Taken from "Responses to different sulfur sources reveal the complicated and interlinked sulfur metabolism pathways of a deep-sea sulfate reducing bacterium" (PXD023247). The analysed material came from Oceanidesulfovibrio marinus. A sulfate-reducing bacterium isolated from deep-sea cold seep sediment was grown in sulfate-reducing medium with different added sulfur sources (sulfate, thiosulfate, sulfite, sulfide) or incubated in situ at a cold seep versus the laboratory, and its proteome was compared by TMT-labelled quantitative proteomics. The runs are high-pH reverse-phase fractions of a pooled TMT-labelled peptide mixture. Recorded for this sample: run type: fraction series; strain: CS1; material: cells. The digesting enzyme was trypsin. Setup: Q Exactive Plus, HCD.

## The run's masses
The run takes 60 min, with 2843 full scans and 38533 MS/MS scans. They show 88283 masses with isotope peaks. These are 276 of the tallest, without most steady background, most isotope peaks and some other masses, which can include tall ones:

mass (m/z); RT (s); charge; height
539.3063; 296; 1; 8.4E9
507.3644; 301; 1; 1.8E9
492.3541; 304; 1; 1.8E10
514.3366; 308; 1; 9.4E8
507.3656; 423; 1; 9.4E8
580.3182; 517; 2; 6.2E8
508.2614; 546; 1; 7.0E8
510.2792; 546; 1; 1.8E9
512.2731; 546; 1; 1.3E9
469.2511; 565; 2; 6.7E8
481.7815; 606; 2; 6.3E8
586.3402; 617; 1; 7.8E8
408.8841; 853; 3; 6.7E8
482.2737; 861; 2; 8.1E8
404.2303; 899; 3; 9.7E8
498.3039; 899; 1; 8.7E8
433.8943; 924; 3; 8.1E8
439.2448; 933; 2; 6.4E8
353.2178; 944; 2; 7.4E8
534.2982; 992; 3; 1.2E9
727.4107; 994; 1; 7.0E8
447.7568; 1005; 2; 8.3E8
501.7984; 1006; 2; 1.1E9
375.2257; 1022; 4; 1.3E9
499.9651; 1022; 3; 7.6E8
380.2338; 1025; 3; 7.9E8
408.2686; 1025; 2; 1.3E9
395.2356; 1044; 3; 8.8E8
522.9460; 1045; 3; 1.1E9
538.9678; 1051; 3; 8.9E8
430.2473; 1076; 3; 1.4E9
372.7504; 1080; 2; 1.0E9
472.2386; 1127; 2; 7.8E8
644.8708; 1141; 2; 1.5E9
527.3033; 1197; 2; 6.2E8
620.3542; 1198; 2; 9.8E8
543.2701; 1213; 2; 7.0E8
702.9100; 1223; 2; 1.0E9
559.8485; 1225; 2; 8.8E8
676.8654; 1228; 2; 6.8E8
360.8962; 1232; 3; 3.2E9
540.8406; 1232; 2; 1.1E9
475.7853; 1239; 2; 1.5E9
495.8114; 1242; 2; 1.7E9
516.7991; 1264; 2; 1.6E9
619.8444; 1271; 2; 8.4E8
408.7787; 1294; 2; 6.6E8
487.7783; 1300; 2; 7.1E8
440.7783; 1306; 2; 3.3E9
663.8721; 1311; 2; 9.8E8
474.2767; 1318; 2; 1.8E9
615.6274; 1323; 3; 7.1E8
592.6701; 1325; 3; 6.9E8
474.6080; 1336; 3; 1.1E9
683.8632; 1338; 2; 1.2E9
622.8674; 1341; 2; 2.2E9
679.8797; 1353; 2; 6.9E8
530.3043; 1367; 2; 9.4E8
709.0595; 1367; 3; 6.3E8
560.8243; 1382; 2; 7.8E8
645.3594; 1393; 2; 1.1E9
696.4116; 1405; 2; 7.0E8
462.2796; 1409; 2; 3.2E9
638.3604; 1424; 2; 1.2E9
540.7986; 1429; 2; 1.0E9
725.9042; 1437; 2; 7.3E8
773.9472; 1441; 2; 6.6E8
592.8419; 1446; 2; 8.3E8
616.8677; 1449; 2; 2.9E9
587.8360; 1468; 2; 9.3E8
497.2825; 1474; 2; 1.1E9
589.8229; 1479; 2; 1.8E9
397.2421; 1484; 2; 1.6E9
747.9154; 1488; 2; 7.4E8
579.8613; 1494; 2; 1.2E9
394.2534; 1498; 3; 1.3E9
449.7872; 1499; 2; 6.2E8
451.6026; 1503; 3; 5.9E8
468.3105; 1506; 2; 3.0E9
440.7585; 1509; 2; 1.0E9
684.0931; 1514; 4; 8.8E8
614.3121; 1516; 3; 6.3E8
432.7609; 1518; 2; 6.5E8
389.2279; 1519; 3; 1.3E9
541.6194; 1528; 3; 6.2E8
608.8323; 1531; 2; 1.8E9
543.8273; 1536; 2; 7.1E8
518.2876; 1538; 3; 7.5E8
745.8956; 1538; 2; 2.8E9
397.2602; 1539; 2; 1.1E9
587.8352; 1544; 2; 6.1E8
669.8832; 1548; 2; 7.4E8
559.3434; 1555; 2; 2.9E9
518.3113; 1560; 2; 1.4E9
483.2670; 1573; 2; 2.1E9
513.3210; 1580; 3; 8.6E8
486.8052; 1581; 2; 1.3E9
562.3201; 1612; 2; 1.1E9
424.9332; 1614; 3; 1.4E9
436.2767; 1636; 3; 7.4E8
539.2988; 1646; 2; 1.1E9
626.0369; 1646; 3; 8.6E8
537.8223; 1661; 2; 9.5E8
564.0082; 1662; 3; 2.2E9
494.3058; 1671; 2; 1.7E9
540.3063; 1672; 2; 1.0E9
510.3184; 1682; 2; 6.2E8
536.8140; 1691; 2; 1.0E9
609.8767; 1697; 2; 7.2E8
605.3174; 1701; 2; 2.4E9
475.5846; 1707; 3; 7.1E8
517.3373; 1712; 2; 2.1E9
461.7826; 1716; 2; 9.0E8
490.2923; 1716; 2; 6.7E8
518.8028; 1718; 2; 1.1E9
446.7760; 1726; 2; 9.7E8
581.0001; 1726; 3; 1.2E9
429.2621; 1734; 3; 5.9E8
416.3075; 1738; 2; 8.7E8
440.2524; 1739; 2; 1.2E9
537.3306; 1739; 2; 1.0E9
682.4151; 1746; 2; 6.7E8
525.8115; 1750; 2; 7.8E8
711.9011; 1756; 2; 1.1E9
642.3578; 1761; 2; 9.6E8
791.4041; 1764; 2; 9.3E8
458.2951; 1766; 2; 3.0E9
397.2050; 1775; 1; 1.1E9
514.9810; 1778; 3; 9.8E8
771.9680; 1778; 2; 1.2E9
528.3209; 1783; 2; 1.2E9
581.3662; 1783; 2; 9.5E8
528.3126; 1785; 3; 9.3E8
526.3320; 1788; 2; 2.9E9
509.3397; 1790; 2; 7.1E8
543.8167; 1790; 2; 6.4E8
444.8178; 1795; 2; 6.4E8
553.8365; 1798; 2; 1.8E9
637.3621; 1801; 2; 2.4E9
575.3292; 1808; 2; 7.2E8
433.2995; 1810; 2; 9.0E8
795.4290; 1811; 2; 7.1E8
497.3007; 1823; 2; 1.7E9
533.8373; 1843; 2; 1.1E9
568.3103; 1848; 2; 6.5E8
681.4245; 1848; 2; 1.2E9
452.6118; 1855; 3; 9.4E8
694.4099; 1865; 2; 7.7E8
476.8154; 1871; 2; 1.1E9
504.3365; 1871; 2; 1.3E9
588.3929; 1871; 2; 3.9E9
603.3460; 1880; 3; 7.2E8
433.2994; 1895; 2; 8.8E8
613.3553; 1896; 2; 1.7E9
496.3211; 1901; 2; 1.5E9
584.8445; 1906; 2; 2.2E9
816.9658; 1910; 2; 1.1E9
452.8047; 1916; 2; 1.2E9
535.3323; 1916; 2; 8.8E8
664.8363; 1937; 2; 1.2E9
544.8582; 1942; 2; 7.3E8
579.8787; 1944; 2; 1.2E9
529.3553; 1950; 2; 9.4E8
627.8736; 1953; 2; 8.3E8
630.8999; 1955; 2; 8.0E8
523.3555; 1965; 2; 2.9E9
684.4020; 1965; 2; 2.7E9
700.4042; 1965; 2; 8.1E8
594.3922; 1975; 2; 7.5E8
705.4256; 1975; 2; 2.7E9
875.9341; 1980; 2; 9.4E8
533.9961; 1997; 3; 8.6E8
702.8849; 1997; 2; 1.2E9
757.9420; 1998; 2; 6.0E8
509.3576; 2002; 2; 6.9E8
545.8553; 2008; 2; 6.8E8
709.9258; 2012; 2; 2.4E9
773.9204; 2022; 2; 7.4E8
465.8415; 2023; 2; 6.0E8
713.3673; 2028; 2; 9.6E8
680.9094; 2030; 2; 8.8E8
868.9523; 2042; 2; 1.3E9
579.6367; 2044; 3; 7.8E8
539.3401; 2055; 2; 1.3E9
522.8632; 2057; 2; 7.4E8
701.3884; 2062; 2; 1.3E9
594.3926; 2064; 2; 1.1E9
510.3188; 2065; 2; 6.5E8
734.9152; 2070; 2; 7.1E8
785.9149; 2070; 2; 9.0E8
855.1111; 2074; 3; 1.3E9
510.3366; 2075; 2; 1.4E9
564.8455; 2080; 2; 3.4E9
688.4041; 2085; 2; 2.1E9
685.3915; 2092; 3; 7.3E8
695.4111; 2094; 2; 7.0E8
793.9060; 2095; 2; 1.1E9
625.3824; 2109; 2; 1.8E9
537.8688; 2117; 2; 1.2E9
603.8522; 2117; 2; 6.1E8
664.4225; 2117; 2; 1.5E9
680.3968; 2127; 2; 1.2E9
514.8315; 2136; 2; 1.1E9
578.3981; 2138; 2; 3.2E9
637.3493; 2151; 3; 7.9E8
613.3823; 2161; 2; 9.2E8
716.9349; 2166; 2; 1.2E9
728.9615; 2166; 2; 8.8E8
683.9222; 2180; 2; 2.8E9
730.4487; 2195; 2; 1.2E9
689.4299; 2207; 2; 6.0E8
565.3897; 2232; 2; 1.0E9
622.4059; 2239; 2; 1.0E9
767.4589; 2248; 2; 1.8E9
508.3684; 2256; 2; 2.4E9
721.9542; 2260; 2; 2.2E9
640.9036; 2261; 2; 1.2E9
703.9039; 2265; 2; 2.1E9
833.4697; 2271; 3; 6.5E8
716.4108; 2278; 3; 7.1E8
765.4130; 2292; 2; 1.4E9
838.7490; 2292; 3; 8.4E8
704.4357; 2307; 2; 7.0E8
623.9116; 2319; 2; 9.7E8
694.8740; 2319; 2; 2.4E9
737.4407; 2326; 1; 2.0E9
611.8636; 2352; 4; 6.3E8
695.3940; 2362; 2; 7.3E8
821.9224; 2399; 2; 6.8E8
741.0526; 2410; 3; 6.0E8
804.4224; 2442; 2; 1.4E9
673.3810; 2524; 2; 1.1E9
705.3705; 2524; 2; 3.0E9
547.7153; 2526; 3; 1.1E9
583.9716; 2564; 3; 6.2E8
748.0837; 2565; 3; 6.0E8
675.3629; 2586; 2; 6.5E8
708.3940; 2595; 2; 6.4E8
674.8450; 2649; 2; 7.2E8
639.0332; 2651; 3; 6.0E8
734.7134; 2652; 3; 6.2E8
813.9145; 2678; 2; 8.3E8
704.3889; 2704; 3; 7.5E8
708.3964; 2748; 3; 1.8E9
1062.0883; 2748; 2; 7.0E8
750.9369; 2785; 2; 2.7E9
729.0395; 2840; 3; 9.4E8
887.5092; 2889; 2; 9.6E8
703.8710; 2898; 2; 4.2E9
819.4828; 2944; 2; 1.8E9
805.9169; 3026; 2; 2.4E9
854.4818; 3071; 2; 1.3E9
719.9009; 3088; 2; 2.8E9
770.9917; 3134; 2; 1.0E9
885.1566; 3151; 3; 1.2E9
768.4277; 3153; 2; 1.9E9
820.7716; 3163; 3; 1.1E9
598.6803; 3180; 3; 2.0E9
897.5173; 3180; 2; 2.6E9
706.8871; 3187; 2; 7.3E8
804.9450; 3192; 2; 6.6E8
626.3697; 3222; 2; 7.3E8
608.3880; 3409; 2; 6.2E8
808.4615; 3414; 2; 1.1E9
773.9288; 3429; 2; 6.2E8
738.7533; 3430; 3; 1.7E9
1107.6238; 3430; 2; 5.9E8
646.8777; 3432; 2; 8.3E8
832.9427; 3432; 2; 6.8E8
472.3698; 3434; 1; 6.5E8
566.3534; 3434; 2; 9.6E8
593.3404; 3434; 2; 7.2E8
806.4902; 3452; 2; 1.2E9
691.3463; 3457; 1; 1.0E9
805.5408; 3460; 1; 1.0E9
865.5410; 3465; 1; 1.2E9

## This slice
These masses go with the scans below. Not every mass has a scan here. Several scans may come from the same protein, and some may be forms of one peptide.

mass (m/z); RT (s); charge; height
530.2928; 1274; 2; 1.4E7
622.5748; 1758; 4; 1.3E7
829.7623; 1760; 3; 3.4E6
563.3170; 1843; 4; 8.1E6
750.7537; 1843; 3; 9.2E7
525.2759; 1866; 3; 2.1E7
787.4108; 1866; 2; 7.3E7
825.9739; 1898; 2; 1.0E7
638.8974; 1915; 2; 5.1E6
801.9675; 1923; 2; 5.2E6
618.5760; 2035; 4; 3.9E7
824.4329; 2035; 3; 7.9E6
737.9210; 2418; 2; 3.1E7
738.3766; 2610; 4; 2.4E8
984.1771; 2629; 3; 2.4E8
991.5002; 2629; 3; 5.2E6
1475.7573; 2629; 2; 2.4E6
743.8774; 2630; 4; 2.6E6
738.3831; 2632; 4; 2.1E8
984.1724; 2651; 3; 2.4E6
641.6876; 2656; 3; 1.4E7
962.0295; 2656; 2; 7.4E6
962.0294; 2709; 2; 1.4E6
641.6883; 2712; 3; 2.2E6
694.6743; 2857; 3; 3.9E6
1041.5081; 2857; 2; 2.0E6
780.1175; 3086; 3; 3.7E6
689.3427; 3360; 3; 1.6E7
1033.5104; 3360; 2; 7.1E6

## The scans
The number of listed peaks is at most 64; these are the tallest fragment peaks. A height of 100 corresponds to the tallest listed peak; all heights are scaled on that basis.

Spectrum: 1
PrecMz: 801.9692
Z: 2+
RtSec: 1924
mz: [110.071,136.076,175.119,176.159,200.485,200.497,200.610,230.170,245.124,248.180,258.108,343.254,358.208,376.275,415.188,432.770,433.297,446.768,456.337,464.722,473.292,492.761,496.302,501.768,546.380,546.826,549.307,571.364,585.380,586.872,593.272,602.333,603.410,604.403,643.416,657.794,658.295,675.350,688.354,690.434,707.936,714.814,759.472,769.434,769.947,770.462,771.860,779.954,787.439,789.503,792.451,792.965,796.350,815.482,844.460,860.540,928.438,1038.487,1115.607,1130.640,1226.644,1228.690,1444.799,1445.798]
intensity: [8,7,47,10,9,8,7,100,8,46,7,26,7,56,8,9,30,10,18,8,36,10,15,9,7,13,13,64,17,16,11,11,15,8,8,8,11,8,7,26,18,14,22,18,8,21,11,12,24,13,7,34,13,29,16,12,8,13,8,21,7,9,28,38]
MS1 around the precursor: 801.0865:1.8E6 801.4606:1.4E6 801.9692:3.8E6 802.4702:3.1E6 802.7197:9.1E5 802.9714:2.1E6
Fragment annotation: 175.119 y1 +R | 759.472 y7 | 1130.640 y10 +ELE | 473.292 b2 +K[+229.1629]D | 602.333 b3 +E | 844.460 b5 +LE | 501.768 b7^2 +GT | 1115.607 b8 +L | 1228.690 b9 +I | 245.124 y2-NH3 | 358.208 y3-NH3 | 492.761 b7-H2O^2 | 549.307 b8-H2O^2 | 792.965 precursor-H2O^2 | 230.170 whole tag
What it could be:
  K[+229.1629]DELEGTLILSR [0.50]
  [+229.1629]-KDELEGTLILSR [0.25]
  none of these [0.25]
The fragments leave the site open.

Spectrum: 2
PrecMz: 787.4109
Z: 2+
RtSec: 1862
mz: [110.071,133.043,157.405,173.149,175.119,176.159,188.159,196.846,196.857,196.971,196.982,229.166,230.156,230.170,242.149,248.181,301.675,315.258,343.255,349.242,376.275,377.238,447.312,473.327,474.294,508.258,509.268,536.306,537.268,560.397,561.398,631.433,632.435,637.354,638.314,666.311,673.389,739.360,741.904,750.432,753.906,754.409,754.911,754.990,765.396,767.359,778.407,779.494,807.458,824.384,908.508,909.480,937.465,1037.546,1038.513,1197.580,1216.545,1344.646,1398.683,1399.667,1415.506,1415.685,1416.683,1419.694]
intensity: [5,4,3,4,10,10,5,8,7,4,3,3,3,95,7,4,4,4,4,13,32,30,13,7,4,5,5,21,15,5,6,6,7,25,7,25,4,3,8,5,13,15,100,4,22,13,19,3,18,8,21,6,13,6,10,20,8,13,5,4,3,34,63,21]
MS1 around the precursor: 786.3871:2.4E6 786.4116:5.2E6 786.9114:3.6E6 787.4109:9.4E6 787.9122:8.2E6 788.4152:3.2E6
Fragment annotation: 376.275 y1 +K[+229.1629] | 536.306 y2 +C[+57.0215] | 637.354 y3 +T | 750.432 y4 +L | 807.458 y5 +G | 908.508 y6 +T | 1037.546 y7 +E | 1197.580 y8 +C[+57.0215] | 377.238 b1 +[+229.1629]-F | 537.268 b2 +C[+57.0215] | 666.311 b3 +E | 767.359 b4 +T | 824.384 b5 +G | 937.465 b6 +L | 1038.513 b7 +T | 349.242 a1 | 638.314 a3 | 739.360 a4 | 778.407 precursor-H2O^2 | 133.043 immonium C(cam) | 230.170 whole tag
What it could be:
  [+229.1629]-FC[+57.0215]ETGLTC[+57.0215]K[+229.1629] [0.99]

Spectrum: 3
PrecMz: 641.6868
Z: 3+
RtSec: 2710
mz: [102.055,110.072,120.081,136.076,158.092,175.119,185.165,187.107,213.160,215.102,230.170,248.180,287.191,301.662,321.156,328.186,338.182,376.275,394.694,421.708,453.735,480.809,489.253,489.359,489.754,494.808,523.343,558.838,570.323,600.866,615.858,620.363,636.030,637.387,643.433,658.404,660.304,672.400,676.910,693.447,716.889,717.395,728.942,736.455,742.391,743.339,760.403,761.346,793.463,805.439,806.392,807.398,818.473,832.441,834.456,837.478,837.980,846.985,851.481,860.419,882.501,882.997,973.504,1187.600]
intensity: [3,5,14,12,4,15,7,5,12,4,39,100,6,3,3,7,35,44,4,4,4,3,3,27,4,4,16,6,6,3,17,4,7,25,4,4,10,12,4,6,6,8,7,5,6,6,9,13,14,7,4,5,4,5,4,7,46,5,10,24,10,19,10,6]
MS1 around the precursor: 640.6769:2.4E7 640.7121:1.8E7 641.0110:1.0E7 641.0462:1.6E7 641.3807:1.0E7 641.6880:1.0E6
Fragment annotation: 376.275 y1 +K[+229.1629] | 523.343 y2 +F | 637.387 y3 +N | 736.455 y4 +V | 851.481 y5 +D | 660.304 b4 | 761.346 b5 +T | 860.419 b6 +V | 973.504 b7 +L | 1187.600 b9 +VD | 620.363 y3-NH3 | 834.456 y5-NH3 | 743.339 b5-H2O | 328.186 int(LVD) | 102.055 immonium E | 120.081 immonium F | 230.170 whole tag
What it could be:
  [+229.1629]-ADEN[+0.9840]TVLVDVNFK[+229.1629] [0.95]

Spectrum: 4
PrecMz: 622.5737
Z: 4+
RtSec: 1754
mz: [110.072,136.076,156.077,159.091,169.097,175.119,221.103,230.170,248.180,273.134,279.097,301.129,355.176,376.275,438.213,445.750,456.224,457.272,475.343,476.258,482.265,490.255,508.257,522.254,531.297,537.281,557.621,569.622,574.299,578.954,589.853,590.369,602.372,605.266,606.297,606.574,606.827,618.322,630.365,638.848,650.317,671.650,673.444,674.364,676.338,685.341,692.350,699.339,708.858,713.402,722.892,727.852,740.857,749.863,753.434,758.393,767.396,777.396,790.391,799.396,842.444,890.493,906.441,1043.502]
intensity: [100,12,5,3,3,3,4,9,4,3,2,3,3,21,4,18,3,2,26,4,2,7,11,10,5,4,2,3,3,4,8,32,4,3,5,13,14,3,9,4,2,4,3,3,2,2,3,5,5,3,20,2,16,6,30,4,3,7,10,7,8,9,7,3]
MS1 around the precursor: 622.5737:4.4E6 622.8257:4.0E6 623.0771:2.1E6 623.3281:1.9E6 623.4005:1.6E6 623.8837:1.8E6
Fragment annotation: 376.275 y1 +K[+229.1629] | 475.343 y2 +V | 590.369 y3 +D | 753.434 y4 +Y | 890.493 y5 +H | 445.750 y5^2 | 638.848 y8^2 +WTV | 674.364 y9^2 +A | 722.892 y10^2 +P | 482.265 y10^3 | 531.297 b3 +[+229.1629]-EAT | 630.365 b4 +V | 777.396 b5 +M[+15.9949] | 906.441 b6 +E | 1043.502 b7 +H | 522.254 b7^2 | 606.297 b9^2 +PA | 699.339 b10^2 +W | 749.863 b11^2 +T | 799.396 b12^2 +V | 578.954 b13^3 +H | 671.650 b15^3 +YD | 713.402 b5-CH4SO | 842.444 b6-CH4SO | 740.857 b11-H2O^2 | 790.391 b12-H2O^2 | 602.372 a4 | 606.574 precursor-CH4SO^4 | 618.322 precursor-NH3^4 | 169.097 int(PA) | 273.134 int(HY-CO) | 279.097 int(YD) | 301.129 int(HY) | 355.176 int(PAW) | 456.224 int(PAWT) | 692.350 int(PAWTVH) | 110.072 immonium H | 136.076 immonium Y | 159.091 immonium W | 230.170 whole tag | 606.827 precursor-CH4SO^4 13C
What it could be:
  [+229.1629]-EATVM[+15.9949]EHPAWTVHYDVK[+229.1629] [0.99]

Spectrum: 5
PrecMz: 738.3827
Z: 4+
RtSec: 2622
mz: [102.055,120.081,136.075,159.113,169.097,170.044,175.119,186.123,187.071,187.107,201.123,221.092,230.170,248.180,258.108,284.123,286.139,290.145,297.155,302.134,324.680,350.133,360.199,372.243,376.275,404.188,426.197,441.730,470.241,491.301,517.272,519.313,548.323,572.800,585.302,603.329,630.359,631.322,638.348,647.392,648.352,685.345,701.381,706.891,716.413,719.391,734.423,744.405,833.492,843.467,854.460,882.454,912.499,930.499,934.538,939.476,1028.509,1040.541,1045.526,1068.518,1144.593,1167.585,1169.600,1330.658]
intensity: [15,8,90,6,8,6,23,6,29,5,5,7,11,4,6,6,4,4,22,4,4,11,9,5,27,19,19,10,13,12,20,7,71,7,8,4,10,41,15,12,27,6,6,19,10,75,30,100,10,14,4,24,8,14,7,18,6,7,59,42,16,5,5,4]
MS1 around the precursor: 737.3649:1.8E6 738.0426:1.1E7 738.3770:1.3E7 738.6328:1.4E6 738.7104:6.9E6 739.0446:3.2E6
Fragment annotation: 376.275 y1 +K[+229.1629] | 491.301 y2 +D | 548.323 y3 +G | 647.392 y4 +V | 734.423 y5 +S | 833.492 y6 +V | 934.538 y7 +T | 631.322 b4 | 744.405 b5 +I | 912.499 b7 +PA | 1169.600 b9 +QE | 630.359 y4-NH3 | 716.413 y5-H2O | 701.381 y12-NH3^2 | 882.454 y15-H2O^2 | 603.329 a4 | 258.108 int(AEG) | 297.155 int(PAQ) | 426.197 int(PAQE) | 102.055 immonium E | 120.081 immonium F | 230.170 whole tag
What it could be:
  [+229.1629]-SEGQIPAQEFTDAEGNLTVSVGDK[+229.1629] [0.99]
Likely also present: [+229.1629]-AAFEAYGEVNSVNLINDR (3+), giving 175.119 y1 | 290.145 y2 | 372.243 b2 | 404.188 y3 | 517.272 y4 | 519.313 b3 | 648.352 b4 | 719.391 b5 | 843.467 y7 | 930.499 y8 | 939.476 b7 | 1068.518 b8 | 1167.585 b9

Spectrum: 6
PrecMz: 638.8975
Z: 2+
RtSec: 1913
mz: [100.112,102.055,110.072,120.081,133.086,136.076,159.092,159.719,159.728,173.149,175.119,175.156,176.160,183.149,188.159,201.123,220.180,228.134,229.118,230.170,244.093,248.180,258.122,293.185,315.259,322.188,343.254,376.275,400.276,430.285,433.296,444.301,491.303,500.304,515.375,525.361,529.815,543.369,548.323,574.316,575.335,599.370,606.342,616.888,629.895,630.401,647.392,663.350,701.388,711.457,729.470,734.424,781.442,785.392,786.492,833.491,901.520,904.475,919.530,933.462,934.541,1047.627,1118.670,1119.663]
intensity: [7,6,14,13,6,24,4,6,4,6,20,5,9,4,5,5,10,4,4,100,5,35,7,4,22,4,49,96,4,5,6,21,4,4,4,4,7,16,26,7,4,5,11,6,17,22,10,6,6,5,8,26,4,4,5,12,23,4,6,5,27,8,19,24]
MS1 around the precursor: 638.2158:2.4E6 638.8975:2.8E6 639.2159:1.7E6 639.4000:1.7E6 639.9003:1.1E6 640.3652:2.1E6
Compared with scan 5, this peptide measures about 1673.72 Da lighter. The peaks in common include scan 5's y1, y2, y3, y4, y5, y6 and y7.
Fragment annotation: 376.275 y1 +K[+229.1629] | 491.303 y2 +D | 548.323 y3 +G | 647.392 y4 +V | 734.424 y5 +S | 833.491 y6 +V | 934.541 y7 +T | 343.254 b1 +[+229.1629]-L | 444.301 b2 +T | 543.369 b3 +V | 630.401 b4 +S | 729.470 b5 +V | 786.492 b6 +G | 901.520 b7 +D | 525.361 b3-H2O | 711.457 b5-H2O | 315.259 a1 | 515.375 a3 | 629.895 precursor-H2O^2 | 201.123 int(TV) | 230.170 whole tag
What it could be:
  [+229.1629]-LTVSVGDK[+229.1629] [0.99]

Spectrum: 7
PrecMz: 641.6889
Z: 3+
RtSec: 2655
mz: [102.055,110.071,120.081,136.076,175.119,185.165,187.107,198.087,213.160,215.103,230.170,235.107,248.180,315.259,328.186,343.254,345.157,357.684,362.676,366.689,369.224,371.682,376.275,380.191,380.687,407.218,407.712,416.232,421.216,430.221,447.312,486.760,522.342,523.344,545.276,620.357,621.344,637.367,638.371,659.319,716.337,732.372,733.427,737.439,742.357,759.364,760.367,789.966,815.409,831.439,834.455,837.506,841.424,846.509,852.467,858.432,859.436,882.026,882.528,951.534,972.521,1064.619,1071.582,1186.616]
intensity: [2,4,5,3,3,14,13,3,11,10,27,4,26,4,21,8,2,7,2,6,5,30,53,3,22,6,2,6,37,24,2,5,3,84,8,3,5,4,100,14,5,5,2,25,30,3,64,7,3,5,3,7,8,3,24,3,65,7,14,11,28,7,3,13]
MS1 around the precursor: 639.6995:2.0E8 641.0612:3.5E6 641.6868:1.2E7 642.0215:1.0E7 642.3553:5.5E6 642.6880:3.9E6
Fragment annotation: 376.275 y1 +K[+229.1629] | 523.344 y2 +F | 638.371 y3 +N[+0.9840] | 737.439 y4 +V | 369.224 y4^2 | 852.467 y5 +D | 951.534 y6 +V | 1064.619 y7 +L | 416.232 b2 +[+229.1629]-AD | 545.276 b3 +E | 659.319 b4 +N | 760.367 b5 +T | 859.436 b6 +V | 972.521 b7 +L | 1071.582 b8 +V | 1186.616 b9 +D | 620.357 y3-H2O | 621.344 y3-NH3 | 834.455 y5-H2O | 742.357 b5-H2O | 841.424 b6-H2O | 732.372 a5 | 831.439 a6 | 185.165 int(VL-CO) | 187.107 int(VD-CO) | 213.160 int(VL) | 215.103 int(VD) | 328.186 int(LVD) | 102.055 immonium E | 120.081 immonium F | 230.170 whole tag
What it could be:
  [+229.1629]-ADENTVLVDVN[+0.9840]FK[+229.1629] [0.99]

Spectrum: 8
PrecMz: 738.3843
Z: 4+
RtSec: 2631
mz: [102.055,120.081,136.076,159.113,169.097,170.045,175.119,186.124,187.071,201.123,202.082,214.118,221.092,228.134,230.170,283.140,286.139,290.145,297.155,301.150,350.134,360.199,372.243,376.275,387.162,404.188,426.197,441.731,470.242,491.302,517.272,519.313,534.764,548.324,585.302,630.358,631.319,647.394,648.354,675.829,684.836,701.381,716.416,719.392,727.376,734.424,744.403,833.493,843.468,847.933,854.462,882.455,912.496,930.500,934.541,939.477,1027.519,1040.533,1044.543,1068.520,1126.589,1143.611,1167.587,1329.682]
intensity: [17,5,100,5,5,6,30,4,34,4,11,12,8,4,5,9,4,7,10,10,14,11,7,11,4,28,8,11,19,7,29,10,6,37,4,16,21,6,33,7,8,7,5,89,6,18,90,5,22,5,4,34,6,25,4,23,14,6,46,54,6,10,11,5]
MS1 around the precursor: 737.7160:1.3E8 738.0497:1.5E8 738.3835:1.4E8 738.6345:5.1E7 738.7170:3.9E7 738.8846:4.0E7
The same precursor as scan 5 and at about the same time. Shared peaks include that scan's b7, y1, y2, y3, y4, y5, y6 and y7.
Fragment annotation: 376.275 y1 +K[+229.1629] | 491.302 y2 +D | 548.324 y3 +G | 647.394 y4 +V | 734.424 y5 +S | 833.493 y6 +V | 934.541 y7 +T | 631.319 b4 | 744.403 b5 +I | 912.496 b7 +PA | 716.416 y5-H2O | 701.381 y12-NH3^2 | 882.455 y15-H2O^2 | 727.376 b5-NH3 | 297.155 int(PAQ) | 426.197 int(PAQE) | 102.055 immonium E | 120.081 immonium F | 230.170 whole tag
What it could be:
  [+229.1629]-SEGQIPAQEFTDAEGNLTVSVGDK[+229.1629] [0.90]
Likely also present: [+229.1629]-AAFEAYGEVNSVNLINDR (3+), giving 175.119 y1 | 290.145 y2 | 372.243 b2 | 404.188 y3 | 517.272 y4 | 519.313 b3 | 630.358 y5 | 648.354 b4 | 719.392 b5 | 843.468 y7 | 930.500 y8 | 939.477 b7 | 1044.543 y9 | 1068.520 b8 | 1143.611 y10 | 1167.587 b9 | 1329.682 y12

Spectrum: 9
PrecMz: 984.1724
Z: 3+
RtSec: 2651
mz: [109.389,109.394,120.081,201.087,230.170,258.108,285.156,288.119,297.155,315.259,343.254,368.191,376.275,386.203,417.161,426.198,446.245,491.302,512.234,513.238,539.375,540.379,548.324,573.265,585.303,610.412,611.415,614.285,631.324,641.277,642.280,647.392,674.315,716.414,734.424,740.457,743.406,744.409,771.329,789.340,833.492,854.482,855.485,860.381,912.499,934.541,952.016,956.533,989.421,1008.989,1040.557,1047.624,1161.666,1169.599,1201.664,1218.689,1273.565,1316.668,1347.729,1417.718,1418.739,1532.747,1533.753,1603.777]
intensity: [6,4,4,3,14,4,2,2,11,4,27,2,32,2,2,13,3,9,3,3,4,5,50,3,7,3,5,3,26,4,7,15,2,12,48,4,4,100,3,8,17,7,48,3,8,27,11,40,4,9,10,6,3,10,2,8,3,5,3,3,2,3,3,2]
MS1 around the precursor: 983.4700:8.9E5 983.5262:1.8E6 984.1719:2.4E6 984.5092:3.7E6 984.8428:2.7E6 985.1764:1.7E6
The same neutral mass as scan 5, at another charge and at about the same time. The peaks in common include scan 5's b9, y1, y2, y3, y4, y5, y6 and y7.
Fragment annotation: 376.275 y1 +K[+229.1629] | 491.302 y2 +D | 548.324 y3 +G | 647.392 y4 +V | 734.424 y5 +S | 833.492 y6 +V | 934.541 y7 +T | 1047.624 y8 +L | 1161.666 y9 +N | 1218.689 y10 +G | 1347.729 y11 +E | 446.245 b2 +[+229.1629]-SE | 631.324 b4 +GQ | 744.409 b5 +I | 912.499 b7 +PA | 1040.557 b8 +Q | 1169.599 b9 +E | 1316.668 b10 +F | 1417.718 b11 +T | 1532.747 b12 +D | 1603.777 b13 +A | 716.414 y5-H2O | 1201.664 y10-NH3 | 201.087 int(AE) | 258.108 int(QE) | 285.156 int(GNL) | 288.119 int(TDA) | 297.155 int(PAQ) | 386.203 int(GNLT) | 417.161 int(TDAE) | 426.198 int(PAQE) | 573.265 int(PAQEF) | 674.315 int(PAQEFT) | 120.081 immonium F | 230.170 whole tag | 1533.753 b12 13C
What it could be:
  [+229.1629]-SEGQIPAQEFTDAEGNLTVSVGDK[+229.1629] [0.99]

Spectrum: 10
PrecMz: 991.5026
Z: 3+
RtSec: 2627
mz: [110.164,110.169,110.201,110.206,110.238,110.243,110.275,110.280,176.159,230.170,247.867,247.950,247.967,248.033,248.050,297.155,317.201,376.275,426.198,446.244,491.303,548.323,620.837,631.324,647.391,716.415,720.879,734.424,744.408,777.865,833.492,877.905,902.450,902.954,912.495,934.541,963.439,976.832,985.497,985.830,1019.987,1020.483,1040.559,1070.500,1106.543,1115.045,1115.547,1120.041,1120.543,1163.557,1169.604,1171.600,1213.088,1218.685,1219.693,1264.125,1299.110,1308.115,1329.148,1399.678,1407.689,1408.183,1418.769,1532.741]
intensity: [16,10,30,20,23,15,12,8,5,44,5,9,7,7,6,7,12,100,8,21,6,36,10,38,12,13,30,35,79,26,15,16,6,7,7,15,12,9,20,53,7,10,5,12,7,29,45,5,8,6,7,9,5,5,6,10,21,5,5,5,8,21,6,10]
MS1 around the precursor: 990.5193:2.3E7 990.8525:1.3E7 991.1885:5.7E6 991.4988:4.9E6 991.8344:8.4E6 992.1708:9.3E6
Against scan 8, this peptide measures about 21.98 Da heavier. The peaks in common include that scan's b7, y1, y2, y3, y4, y5, y6 and y7.
Fragment annotation: 376.275 y1 +K[+229.1629] | 491.303 y2 +D | 548.323 y3 +G | 647.391 y4 +V | 734.424 y5 +S | 833.492 y6 +V | 934.541 y7 +T | 1218.685 y10 +GNL | 1418.769 y12 +AE | 902.450 y15^2 +FTD[+21.9819] | 1115.045 y19^2 | 1264.125 y22^2 +GQI | 317.201 b1 +[+229.1629]-S | 446.244 b2 +E | 631.324 b4 +GQ | 744.408 b5 +I | 912.495 b7 +PA | 1040.559 b8 +Q | 1169.604 b9 +E | 716.415 y5-H2O | 985.497 precursor-H2O^3 | 985.830 precursor-NH3^3 | 297.155 int(PAQ) | 426.198 int(PAQE) | 230.170 whole tag | 902.954 y15^2 13C | 1115.547 y19^2 13C | 1219.693 y10 13C
What it could be:
  [+229.1629]-SEGQIPAQEFTDAEGNLTVSVGDK[+229.1629] and a sodium ion in place of a proton (+21.982 Da), position not fixed by the fragments [0.90]

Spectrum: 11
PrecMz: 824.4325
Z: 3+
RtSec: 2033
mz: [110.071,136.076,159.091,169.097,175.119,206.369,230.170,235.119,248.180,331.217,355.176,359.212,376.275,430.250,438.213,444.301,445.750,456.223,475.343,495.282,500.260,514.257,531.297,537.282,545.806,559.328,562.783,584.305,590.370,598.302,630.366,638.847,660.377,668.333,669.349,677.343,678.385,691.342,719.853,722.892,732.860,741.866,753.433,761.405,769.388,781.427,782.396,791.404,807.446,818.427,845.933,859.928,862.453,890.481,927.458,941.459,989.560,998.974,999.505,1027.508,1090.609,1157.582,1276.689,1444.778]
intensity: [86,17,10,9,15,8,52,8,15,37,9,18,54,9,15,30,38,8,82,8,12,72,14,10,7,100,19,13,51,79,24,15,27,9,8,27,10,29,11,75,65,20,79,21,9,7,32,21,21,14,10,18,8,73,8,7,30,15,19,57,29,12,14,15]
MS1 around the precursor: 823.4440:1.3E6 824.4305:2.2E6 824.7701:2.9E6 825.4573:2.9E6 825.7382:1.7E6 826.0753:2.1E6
Against scan 4, this peptide measures about 15.99 Da lighter. The peaks in common include scan 4's b4, y1, y2, y3, y4, y5^2, y8^2 and y10^2. Shifted by that mass, divided by the ion's charge: scan 4's b5 to 761.405, b7 to 1027.508, b7^2 to 514.257, b9^2 to 598.302, b10^2 to 691.342.
Fragment annotation: 376.275 y1 +K[+229.1629] | 475.343 y2 +V | 590.370 y3 +D | 753.433 y4 +Y | 445.750 y5^2 +H | 989.560 y6 +V | 495.282 y6^2 | 1090.609 y7 +T | 545.806 y7^2 | 1276.689 y8 +W | 638.847 y8^2 | 1444.778 y10 +PA | 722.892 y10^2 | 359.212 b1 +[+229.1629]-E | 430.250 b2 +A | 531.297 b3 +T | 630.366 b4 +V | 761.405 b5 +M | 1027.508 b7 +EH | 514.257 b7^2 | 562.783 b8^2 +P | 598.302 b9^2 +A | 691.342 b10^2 +W | 741.866 b11^2 +T | 791.404 b12^2 +V | 859.928 b13^2 +H | 941.459 b14^2 +Y | 998.974 b15^2 +D | 732.860 b11-H2O^2 | 782.396 b12-H2O^2 | 331.217 a1 | 999.505 a7 | 818.427 precursor-H2O^3 | 169.097 int(PA) | 235.119 int(HP) | 355.176 int(PAW) | 456.223 int(PAWT) | 110.071 immonium H | 136.076 immonium Y | 159.091 immonium W | 230.170 whole tag
What it could be:
  [+229.1629]-EATVMEHPAWTVHYDVK[+229.1629] [0.99]

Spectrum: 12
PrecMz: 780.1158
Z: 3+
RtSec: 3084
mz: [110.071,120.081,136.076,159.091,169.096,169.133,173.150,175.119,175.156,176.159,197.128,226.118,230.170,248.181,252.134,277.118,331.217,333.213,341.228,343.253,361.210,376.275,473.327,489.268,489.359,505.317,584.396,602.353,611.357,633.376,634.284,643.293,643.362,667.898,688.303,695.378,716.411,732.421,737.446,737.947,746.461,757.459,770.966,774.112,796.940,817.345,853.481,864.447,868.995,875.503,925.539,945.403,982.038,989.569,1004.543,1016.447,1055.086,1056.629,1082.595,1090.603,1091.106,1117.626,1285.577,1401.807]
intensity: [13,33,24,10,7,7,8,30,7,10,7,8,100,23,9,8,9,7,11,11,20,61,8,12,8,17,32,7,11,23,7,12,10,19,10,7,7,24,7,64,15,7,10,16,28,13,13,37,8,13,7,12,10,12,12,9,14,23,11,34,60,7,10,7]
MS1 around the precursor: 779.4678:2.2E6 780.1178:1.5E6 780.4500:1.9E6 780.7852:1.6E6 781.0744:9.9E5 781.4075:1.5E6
Fragment annotation: 376.275 y1 +K[+229.1629] | 505.317 y2 +E | 633.376 y3 +Q | 746.461 y4 +I | 875.503 y5 +E | 1004.543 y6 +E | 1117.626 y7 +L | 737.947 y8^2 +K[+229.1629] | 868.995 y10^2 +FD | 925.539 y11^2 +L | 989.569 y12^2 +Q | 361.210 b1 +[+229.1629]-M | 489.268 b2 +Q | 602.353 b3 +L | 864.447 b5 +FD | 611.357 b6^2 +K[+229.1629] | 667.898 b7^2 +L | 732.421 b8^2 +E | 796.940 b9^2 +E | 853.481 b10^2 +I | 982.038 b12^2 +QE | 333.213 a1 | 774.112 precursor-H2O^3 | 120.081 immonium F | 230.170 whole tag
What it could be:
  [+229.1629]-MQLFDK[+229.1629]LEEIQEK[+229.1629] [0.99]

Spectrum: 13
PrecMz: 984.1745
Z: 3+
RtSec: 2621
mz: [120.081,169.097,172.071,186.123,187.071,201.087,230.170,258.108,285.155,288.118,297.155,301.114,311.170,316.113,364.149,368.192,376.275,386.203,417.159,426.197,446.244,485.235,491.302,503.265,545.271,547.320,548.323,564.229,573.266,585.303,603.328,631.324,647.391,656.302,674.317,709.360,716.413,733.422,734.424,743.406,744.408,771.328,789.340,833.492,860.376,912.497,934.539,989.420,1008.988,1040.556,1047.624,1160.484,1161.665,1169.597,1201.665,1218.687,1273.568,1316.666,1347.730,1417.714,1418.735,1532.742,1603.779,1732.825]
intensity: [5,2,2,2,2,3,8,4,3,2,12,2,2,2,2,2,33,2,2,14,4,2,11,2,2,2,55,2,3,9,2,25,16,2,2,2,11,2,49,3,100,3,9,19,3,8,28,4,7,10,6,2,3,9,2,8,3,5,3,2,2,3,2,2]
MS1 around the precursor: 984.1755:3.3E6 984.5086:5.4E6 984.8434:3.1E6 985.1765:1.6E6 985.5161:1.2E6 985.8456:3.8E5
The same neutral mass as scan 5, at another charge and at about the same time. Recurring here: that scan's b9, y1, y2, y3, y4, y5, y6 and y7.
Fragment annotation: 376.275 y1 +K[+229.1629] | 491.302 y2 +D | 548.323 y3 +G | 647.391 y4 +V | 734.424 y5 +S | 833.492 y6 +V | 934.539 y7 +T | 1047.624 y8 +L | 1161.665 y9 +N | 1218.687 y10 +G | 1347.730 y11 +E | 446.244 b2 +[+229.1629]-SE | 503.265 b3 +G | 631.324 b4 +Q | 744.408 b5 +I | 912.497 b7 +PA | 1040.556 b8 +Q | 1169.597 b9 +E | 1316.666 b10 +F | 1417.714 b11 +T | 1532.742 b12 +D | 1603.779 b13 +A | 1732.825 b14 +E | 716.413 y5-H2O | 1201.665 y10-NH3 | 603.328 a4 | 169.097 int(PA) | 172.071 int(GN) | 187.071 int(EG) | 201.087 int(AE) | 258.108 int(QE) | 285.155 int(GNL) | 288.118 int(TDA) | 297.155 int(PAQ) | 301.114 int(EGN) | 316.113 int(DAE) | 364.149 int(FTD) | 386.203 int(GNLT) | 417.159 int(TDAE) | 426.197 int(PAQE) | 573.266 int(PAQEF) | 674.317 int(PAQEFT) | 120.081 immonium F | 230.170 whole tag
What it could be:
  [+229.1629]-SEGQIPAQEFTDAEGNLTVSVGDK[+229.1629] [0.99]

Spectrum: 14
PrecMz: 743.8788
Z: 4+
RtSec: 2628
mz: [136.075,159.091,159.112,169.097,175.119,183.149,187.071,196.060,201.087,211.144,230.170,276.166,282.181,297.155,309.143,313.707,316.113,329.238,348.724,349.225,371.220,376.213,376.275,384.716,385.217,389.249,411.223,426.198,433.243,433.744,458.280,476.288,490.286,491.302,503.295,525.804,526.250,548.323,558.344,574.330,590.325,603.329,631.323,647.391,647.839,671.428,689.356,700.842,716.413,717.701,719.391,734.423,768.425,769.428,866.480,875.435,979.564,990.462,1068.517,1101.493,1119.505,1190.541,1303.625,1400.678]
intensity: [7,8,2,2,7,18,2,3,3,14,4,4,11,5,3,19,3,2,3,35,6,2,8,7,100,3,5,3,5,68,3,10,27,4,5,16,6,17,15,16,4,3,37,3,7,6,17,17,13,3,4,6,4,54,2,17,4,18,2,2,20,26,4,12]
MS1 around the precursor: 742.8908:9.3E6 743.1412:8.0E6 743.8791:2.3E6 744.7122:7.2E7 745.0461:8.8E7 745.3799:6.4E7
Fragment annotation: 376.275 y1 +K[+229.1629] | 491.302 y2 +D | 548.323 y3 +G | 647.391 y4 +V | 734.423 y5 +S | 631.323 b4 | 716.413 y5-H2O | 1400.678 b11-NH3 | 603.329 a4 | 230.170 whole tag
What it could be:
  [+229.1629]-SEGQIPAQEFTDAEGNLTVSVGDK[+229.1629] and a sodium ion in place of a proton (+21.982 Da), position not fixed by the fragments [0.40]
  none of these [0.60]

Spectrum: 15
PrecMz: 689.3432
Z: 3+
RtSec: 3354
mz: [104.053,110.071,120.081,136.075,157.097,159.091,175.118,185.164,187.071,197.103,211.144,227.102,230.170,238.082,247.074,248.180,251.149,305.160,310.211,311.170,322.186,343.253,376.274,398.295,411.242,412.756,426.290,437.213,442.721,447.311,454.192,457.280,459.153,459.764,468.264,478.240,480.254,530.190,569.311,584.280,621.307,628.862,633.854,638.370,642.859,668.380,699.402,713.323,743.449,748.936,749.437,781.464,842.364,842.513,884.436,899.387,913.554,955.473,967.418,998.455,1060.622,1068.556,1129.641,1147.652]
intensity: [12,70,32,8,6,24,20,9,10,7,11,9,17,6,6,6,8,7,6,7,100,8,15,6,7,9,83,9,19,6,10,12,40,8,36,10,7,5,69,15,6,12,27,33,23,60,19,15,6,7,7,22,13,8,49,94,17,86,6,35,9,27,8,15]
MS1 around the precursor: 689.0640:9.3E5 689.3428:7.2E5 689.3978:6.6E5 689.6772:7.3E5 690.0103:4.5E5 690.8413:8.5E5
Fragment annotation: 175.118 y1 +R | 322.186 y2 +F | 437.213 y3 +D | 584.280 y4 +F | 713.323 y5 +E | 842.364 y6 +E | 899.387 y7 +G | 998.455 y8 +V | 426.290 b2 +[+229.1629]-PV | 638.370 b4 +PD | 884.436 b6 +MD | 955.473 b7 +A | 1068.556 b8 +L | 305.160 y2-NH3 | 398.295 a2 | 157.097 int(VG) | 187.071 int(DA) | 247.074 int(DM) | 459.153 int(PDMD) | 530.190 int(PDMDA) | 104.053 immonium M | 120.081 immonium F | 230.170 whole tag
What it could be:
  [+229.1629]-PVPDMDALVGEEFDFR [0.99]

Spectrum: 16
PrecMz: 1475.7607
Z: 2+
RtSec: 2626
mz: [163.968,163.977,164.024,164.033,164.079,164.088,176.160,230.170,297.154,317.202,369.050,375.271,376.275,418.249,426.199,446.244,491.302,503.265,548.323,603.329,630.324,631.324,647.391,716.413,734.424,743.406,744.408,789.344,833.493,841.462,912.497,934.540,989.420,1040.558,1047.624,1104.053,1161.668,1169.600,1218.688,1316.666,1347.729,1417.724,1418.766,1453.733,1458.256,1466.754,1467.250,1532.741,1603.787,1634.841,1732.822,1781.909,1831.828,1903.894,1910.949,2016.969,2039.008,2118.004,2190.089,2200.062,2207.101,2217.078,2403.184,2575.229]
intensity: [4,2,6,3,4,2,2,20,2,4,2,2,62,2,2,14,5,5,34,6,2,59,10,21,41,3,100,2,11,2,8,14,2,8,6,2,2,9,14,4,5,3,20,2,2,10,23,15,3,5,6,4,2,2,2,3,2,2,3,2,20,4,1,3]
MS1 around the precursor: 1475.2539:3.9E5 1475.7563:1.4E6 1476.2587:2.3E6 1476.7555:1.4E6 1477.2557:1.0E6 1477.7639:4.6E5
The same neutral mass as scan 8, in a different charge state and at about the same time. Shared peaks include that scan's b7, y1, y2, y3, y4, y5, y6 and y7.
Fragment annotation: 376.275 y1 +K[+229.1629] | 491.302 y2 +D | 548.323 y3 +G | 647.391 y4 +V | 734.424 y5 +S | 833.493 y6 +V | 934.540 y7 +T | 1047.624 y8 +L | 1161.668 y9 +N | 1218.688 y10 +G | 1347.729 y11 +E | 1418.766 y12 +A | 1634.841 y14 +TD | 1781.909 y15 +F | 1910.949 y16 +E | 2039.008 y17 +Q | 2207.101 y19 +PA | 1104.053 y19^2 | 317.202 b1 +[+229.1629]-S | 446.244 b2 +E | 503.265 b3 +G | 631.324 b4 +Q | 744.408 b5 +I | 841.462 b6 +P | 912.497 b7 +A | 1040.558 b8 +Q | 1169.600 b9 +E | 1316.666 b10 +F | 1417.724 b11 +T | 1532.741 b12 +D | 1603.787 b13 +A | 1732.822 b14 +E | 1903.894 b16 +GN | 2016.969 b17 +L | 2118.004 b18 +T | 2217.078 b19 +V | 2403.184 b21 +SV | 2575.229 b23 +GD | 716.413 y5-H2O | 2190.089 y19-NH3 | 2200.062 b19-NH3 | 418.249 a2 | 603.329 a4 | 1466.754 precursor-H2O^2 | 1467.250 precursor-NH3^2 | 297.154 int(PAQ) | 426.199 int(PAQE) | 230.170 whole tag
What it could be:
  [+229.1629]-SEGQIPAQEFTDAEGNLTVSVGDK[+229.1629] [0.99]

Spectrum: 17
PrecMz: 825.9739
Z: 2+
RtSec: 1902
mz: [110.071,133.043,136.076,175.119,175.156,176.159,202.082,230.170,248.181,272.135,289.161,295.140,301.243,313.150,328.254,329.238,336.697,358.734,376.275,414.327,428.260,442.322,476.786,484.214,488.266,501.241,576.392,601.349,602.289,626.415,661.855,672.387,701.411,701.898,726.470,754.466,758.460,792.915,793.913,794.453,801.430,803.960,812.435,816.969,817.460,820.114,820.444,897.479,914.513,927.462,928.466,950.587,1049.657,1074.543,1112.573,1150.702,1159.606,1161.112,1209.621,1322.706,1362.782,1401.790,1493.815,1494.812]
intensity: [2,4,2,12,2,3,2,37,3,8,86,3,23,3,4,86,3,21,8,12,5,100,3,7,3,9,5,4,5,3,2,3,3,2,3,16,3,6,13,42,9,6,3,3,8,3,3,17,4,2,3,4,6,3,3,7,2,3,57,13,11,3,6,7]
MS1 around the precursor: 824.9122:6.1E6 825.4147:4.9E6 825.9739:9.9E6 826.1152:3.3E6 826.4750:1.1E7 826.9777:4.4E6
Fragment annotation: 175.119 y1 +R | 289.161 y2 +N | 501.241 y4 +PD | 602.289 y5 +T | 897.479 y8 +PVV | 1112.573 y10 +SQ | 1209.621 y11 +P | 1322.706 y12 +I | 661.855 y12^2 | 329.238 b1 +[+229.1629]-V | 442.322 b2 +I | 754.466 b5 +PSQ | 950.587 b7 +PV | 1049.657 b8 +V | 1150.702 b9 +T | 1362.782 b11 +PD | 272.135 y2-NH3 | 484.214 y4-NH3 | 301.243 a1 | 414.327 a2 | 726.470 a5 | 816.969 precursor-H2O^2 | 817.460 precursor-NH3^2 | 295.140 int(PSQ-H2O) | 313.150 int(PSQ) | 230.170 whole tag
What it could be:
  [+229.1629]-VIPSQPVVTPDNR [0.99]

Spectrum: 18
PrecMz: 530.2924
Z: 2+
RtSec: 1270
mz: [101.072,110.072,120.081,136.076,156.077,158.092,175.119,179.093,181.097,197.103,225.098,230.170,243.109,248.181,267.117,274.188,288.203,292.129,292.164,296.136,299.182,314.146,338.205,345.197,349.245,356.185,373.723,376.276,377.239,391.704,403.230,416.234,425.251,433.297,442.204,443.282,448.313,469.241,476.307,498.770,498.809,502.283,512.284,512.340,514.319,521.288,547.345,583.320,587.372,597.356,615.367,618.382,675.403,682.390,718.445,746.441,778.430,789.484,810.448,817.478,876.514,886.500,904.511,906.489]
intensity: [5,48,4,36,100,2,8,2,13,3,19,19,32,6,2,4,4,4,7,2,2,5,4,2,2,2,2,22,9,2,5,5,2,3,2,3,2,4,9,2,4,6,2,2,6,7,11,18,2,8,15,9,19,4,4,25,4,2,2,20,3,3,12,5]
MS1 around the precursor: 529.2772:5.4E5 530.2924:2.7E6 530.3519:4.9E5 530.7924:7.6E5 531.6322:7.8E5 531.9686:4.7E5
Fragment annotation: 156.077 y1 +H | 243.109 y2 +S | 314.146 y3 +A | 442.204 y5 +GA | 377.239 b1 +[+229.1629]-F | 476.307 b2 +V | 547.345 b3 +A | 618.382 b4 +A | 675.403 b5 +G | 746.441 b6 +A | 817.478 b7 +A | 904.511 b8 +S | 225.098 y2-H2O | 296.136 y3-H2O | 886.500 b8-H2O | 349.245 a1 | 448.313 a2 | 718.445 a6 | 789.484 a7 | 876.514 a8 | 521.288 precursor-H2O^2 | 110.072 immonium H | 120.081 immonium F | 230.170 whole tag
What it could be:
  [+229.1629]-FVAAGAASH [0.99]

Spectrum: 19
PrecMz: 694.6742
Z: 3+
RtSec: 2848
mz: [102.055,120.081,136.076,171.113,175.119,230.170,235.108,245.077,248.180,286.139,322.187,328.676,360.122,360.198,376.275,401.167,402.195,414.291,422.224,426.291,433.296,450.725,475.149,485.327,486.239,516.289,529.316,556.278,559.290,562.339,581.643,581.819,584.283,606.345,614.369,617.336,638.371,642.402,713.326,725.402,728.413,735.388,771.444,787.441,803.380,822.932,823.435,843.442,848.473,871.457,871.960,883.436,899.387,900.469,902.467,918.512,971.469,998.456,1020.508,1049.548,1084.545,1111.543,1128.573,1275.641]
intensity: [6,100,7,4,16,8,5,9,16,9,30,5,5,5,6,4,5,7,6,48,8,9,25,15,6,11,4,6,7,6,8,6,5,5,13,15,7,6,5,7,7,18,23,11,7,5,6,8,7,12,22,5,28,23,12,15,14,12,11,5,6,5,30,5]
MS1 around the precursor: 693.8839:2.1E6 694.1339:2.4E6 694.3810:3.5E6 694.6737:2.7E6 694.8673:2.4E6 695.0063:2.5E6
Relative to scan 15, this peptide measures about 15.99 Da heavier. Shared peaks include scan 15's b2, b4, y1, y2, y4, y5, y7 and y8. Moved by the same mass: that scan's b7 to 971.469, b8 to 1084.545.
Fragment annotation: 175.119 y1 +R | 322.187 y2 +F | 584.283 y4 +FD | 713.326 y5 +E | 899.387 y7 +GE | 998.456 y8 +V | 1111.543 y9 +L | 556.278 y9^2 | 426.291 b2 +[+229.1629]-PV | 638.371 b4 +PD | 971.469 b7 +M[+15.9949]DA | 1084.545 b8 +L | 286.139 int(VGE) | 360.122 int(PDM[+15.9949]) | 475.149 int(PDM[+15.9949]D) | 102.055 immonium E | 120.081 immonium F | 230.170 whole tag
What it could be:
  [+229.1629]-PVPDM[+15.9949]DALVGEEFDFR [0.99]

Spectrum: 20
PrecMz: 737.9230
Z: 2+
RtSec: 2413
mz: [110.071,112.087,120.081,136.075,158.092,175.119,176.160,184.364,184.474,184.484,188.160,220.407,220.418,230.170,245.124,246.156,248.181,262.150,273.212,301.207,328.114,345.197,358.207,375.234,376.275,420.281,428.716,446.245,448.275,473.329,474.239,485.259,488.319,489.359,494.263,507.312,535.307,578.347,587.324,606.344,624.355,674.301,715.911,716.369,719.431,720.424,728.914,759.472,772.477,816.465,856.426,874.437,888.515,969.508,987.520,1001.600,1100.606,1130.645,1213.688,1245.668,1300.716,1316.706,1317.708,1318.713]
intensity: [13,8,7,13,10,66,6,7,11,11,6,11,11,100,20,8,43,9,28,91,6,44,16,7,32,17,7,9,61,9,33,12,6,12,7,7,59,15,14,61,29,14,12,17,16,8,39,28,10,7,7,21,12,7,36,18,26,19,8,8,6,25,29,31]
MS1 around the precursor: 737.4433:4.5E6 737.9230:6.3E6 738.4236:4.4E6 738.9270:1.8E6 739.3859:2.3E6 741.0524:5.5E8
Fragment annotation: 175.119 y1 +R | 262.150 y2 +S | 375.234 y3 +L | 488.319 y4 +I | 301.207 y5^2 +L | 759.472 y7 +GT | 888.515 y8 +E | 1001.600 y9 +L | 1130.645 y10 +E | 345.197 b1 +[+229.1629]-D | 474.239 b2 +E | 587.324 b3 +L | 716.369 b4 +E | 874.437 b6 +GT | 987.520 b7 +L | 1100.606 b8 +I | 1213.688 b9 +L | 1300.716 b10 +S | 158.092 y1-NH3 | 245.124 y2-NH3 | 358.207 y3-NH3 | 856.426 b6-H2O | 969.508 b7-H2O | 446.245 a2 | 728.914 precursor-H2O^2 | 112.087 immonium R-NH3 | 230.170 whole tag
What it could be:
  [+229.1629]-DELEGTLILSR [0.99]

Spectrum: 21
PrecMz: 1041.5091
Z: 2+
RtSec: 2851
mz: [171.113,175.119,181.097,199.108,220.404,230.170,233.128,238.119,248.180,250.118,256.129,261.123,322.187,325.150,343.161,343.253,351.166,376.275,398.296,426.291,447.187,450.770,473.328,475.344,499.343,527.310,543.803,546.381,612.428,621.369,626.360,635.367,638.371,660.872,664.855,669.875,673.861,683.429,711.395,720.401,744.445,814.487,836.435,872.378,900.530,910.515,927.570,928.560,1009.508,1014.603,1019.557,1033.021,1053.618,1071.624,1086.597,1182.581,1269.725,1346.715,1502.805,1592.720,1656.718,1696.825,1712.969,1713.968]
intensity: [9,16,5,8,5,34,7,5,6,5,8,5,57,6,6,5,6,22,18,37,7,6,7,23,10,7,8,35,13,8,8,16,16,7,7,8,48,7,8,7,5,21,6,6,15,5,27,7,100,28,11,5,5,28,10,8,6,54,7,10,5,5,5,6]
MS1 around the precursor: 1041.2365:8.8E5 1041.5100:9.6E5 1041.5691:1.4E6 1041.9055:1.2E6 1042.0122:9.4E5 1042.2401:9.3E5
Same neutral mass as scan 19, in a different charge state and at about the same time. Shared peaks include scan 19's b2, b4, y1 and y2.
Fragment annotation: 175.119 y1 +R | 322.187 y2 +F | 1182.581 y10 | 1656.718 y14 | 426.291 b2 +[+229.1629]-PV | 638.371 b4 +PD | 1592.720 y14-CH4SO | 836.435 b6-CH4SO | 1696.825 b14-CH4SO | 398.296 a2 | 1009.508 precursor-CH4SO^2 | 230.170 whole tag
What it could be:
  [+229.1629]-PVPDM[+15.9949]DALVGEEFDFR [0.70]
  none of these [0.30]

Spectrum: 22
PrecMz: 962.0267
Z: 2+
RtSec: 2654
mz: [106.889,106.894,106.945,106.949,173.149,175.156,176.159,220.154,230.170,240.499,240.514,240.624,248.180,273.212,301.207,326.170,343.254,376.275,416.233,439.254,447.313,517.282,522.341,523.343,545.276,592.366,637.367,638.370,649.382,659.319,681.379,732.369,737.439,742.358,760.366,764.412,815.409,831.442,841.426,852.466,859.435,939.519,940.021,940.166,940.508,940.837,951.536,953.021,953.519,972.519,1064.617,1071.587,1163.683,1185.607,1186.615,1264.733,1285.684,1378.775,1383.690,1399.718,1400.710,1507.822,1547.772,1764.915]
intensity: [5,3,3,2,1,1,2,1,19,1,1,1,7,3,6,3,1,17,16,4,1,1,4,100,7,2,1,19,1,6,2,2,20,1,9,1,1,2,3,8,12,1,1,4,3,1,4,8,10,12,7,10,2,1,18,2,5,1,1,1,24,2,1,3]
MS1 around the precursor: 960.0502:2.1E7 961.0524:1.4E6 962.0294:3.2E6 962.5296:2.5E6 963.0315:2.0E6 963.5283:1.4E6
Same neutral mass as scan 7, in a different charge state and at about the same time. Recurring here: scan 7's b9, y1, y2, y3, y4, y5, y6 and y7.
Fragment annotation: 376.275 y1 +K[+229.1629] | 523.343 y2 +F | 638.370 y3 +N[+0.9840] | 737.439 y4 +V | 852.466 y5 +D | 951.536 y6 +V | 1064.617 y7 +L | 1163.683 y8 +V | 1264.733 y9 +T | 1378.775 y10 +N | 1507.822 y11 +E | 301.207 b1 +[+229.1629]-A | 416.233 b2 +D | 545.276 b3 +E | 659.319 b4 +N | 760.366 b5 +T | 859.435 b6 +V | 972.519 b7 +L | 1071.587 b8 +V | 1186.615 b9 +D | 1285.684 b10 +V | 1400.710 b11 +N[+0.9840] | 1547.772 b12 +F | 681.379 y10-NH3^2 | 742.358 b5-H2O | 841.426 b6-H2O | 1383.690 b11-NH3 | 273.212 a1 | 517.282 a3 | 732.369 a5 | 831.442 a6 | 953.021 precursor-H2O^2 | 953.519 precursor-NH3^2 | 230.170 whole tag
What it could be:
  [+229.1629]-ADENTVLVDVN[+0.9840]FK[+229.1629] [0.99]

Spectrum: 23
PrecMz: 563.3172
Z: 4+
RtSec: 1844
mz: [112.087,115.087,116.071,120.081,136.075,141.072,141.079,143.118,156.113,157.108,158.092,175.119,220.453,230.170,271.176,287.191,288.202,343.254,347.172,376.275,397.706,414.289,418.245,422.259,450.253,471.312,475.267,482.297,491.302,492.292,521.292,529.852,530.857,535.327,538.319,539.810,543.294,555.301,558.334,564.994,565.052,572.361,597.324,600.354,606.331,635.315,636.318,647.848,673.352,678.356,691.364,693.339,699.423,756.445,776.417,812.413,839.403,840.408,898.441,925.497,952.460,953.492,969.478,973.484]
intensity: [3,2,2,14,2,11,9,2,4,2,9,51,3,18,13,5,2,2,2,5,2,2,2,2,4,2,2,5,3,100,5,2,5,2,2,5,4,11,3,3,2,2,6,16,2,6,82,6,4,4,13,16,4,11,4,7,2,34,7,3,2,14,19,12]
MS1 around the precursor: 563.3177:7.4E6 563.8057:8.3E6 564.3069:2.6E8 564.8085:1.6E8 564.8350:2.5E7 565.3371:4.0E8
Fragment annotation: 376.275 y1 +K[+229.1629] | 491.302 y2 +D | 606.331 y3 +D | 482.297 y4^2 +K[+229.1629] | 539.810 y5^2 +D | 597.324 y6^2 +D | 647.848 y7^2 +T | 691.364 y8^2 +S | 776.417 y10^2 +GL | 343.254 b1 +[+229.1629]-I | 414.289 b2 +A | 471.312 b3 +G | 600.354 b4 +E | 699.423 b5 +V | 756.445 b6 +G | 572.361 a4 | 230.170 whole tag
What it could be:
  [+229.1629]-IAGEVGLSTDDK[+229.1629]DDK[+229.1629] [0.90]
Likely also present: [+229.1629]-GYADGFLR (2+), giving 175.119 y1 | 288.202 y2 | 450.253 b2 | 492.292 y4 | 521.292 b3 | 636.318 b4 | 678.356 y6 | 693.339 b5 | 840.408 b6 | 953.492 b7

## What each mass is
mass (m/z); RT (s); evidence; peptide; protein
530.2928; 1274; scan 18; [+229.1629]-FVAAGAASH; cooS
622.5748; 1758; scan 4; [+229.1629]-EATVM[+15.9949]EHPAWTVHYDVK[+229.1629]; DUF4198 domain-containing protein (A0A6P1ZI31)
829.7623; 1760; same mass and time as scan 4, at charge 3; [+229.1629]-EATVM[+15.9949]EHPAWTVHYDVK[+229.1629]; DUF4198 domain-containing protein (A0A6P1ZI31)
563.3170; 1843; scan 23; [+229.1629]-IAGEVGLSTDDK[+229.1629]DDK[+229.1629]; cooS
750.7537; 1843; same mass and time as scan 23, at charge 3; [+229.1629]-IAGEVGLSTDDK[+229.1629]DDK[+229.1629]; cooS
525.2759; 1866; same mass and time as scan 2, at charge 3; [+229.1629]-FC[+57.0215]ETGLTC[+57.0215]K[+229.1629]; cooS
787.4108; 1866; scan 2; [+229.1629]-FC[+57.0215]ETGLTC[+57.0215]K[+229.1629]; cooS
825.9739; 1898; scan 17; [+229.1629]-VIPSQPVVTPDNR; DUF4198 domain-containing protein (A0A6P1ZI31)
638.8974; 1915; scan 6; [+229.1629]-LTVSVGDK[+229.1629]; Small ribosomal subunit protein bS1 (A0A6P1ZKT8)
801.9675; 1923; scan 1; K[+229.1629]DELEGTLILSR (uncertain); Small ribosomal subunit protein bS1 (A0A6P1ZKT8), if the peptide is right
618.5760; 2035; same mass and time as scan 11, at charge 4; [+229.1629]-EATVMEHPAWTVHYDVK[+229.1629]; DUF4198 domain-containing protein (A0A6P1ZI31)
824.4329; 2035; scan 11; [+229.1629]-EATVMEHPAWTVHYDVK[+229.1629]; DUF4198 domain-containing protein (A0A6P1ZI31)
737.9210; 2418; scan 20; [+229.1629]-DELEGTLILSR; Small ribosomal subunit protein bS1 (A0A6P1ZKT8)
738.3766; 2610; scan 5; [+229.1629]-SEGQIPAQEFTDAEGNLTVSVGDK[+229.1629]; Small ribosomal subunit protein bS1 (A0A6P1ZKT8)
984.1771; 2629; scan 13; [+229.1629]-SEGQIPAQEFTDAEGNLTVSVGDK[+229.1629]; Small ribosomal subunit protein bS1 (A0A6P1ZKT8)
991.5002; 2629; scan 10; [+229.1629]-SEGQIPAQEFTDAEGNLTVSVGDK[+229.1629], carrying a sodium ion in place of a proton (+21.982 Da) at an undetermined site; Small ribosomal subunit protein bS1 (A0A6P1ZKT8)
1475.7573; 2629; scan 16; [+229.1629]-SEGQIPAQEFTDAEGNLTVSVGDK[+229.1629]; Small ribosomal subunit protein bS1 (A0A6P1ZKT8)
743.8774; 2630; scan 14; [+229.1629]-SEGQIPAQEFTDAEGNLTVSVGDK[+229.1629] with a sodium ion in place of a proton (+21.982 Da); the site is not settled (only a guess); Small ribosomal subunit protein bS1 (A0A6P1ZKT8), if the peptide is right
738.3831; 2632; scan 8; [+229.1629]-SEGQIPAQEFTDAEGNLTVSVGDK[+229.1629]; Small ribosomal subunit protein bS1 (A0A6P1ZKT8)
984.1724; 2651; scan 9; [+229.1629]-SEGQIPAQEFTDAEGNLTVSVGDK[+229.1629]; Small ribosomal subunit protein bS1 (A0A6P1ZKT8)
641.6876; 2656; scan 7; [+229.1629]-ADENTVLVDVN[+0.9840]FK[+229.1629]; Small ribosomal subunit protein bS1 (A0A6P1ZKT8)
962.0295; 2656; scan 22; [+229.1629]-ADENTVLVDVN[+0.9840]FK[+229.1629]; Small ribosomal subunit protein bS1 (A0A6P1ZKT8)
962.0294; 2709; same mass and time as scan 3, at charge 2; [+229.1629]-ADEN[+0.9840]TVLVDVNFK[+229.1629]; Small ribosomal subunit protein bS1 (A0A6P1ZKT8)
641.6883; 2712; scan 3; [+229.1629]-ADEN[+0.9840]TVLVDVNFK[+229.1629]; Small ribosomal subunit protein bS1 (A0A6P1ZKT8)
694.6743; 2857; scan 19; [+229.1629]-PVPDM[+15.9949]DALVGEEFDFR; Small ribosomal subunit protein bS1 (A0A6P1ZKT8)
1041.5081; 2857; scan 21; [+229.1629]-PVPDM[+15.9949]DALVGEEFDFR (uncertain); Small ribosomal subunit protein bS1 (A0A6P1ZKT8), if the peptide is right
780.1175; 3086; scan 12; [+229.1629]-MQLFDK[+229.1629]LEEIQEK[+229.1629]; Small ribosomal subunit protein bS1 (A0A6P1ZKT8)
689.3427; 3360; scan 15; [+229.1629]-PVPDMDALVGEEFDFR; Small ribosomal subunit protein bS1 (A0A6P1ZKT8)
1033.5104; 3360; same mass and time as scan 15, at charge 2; [+229.1629]-PVPDMDALVGEEFDFR; Small ribosomal subunit protein bS1 (A0A6P1ZKT8)

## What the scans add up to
- Scans 2, 18 and 23: 3 peptides of Carbon monoxide dehydrogenase (cooS, A0ABX6NDV2). These scans cover residues 45-53, 89-97 and 130-144 of its 628 residues.
- Scans 3, 5, 6, 7, 8, 9, 10, 12, 13, 15, 16, 19, 20 and 22: 6 peptides of Small ribosomal subunit protein bS1 (DQK91_03295, A0A6P1ZKT8). These scans cover residues 47-83, 92-102, 108-120 and 156-171 of its 575 residues. Scans 1, 14 and 21 may belong here too.
- Scans 4, 11 and 17: 2 peptides of DUF4198 domain-containing protein (DQK91_11590, A0A6P1ZI31). These scans cover residues 27-39 and 81-97 of its 255 residues.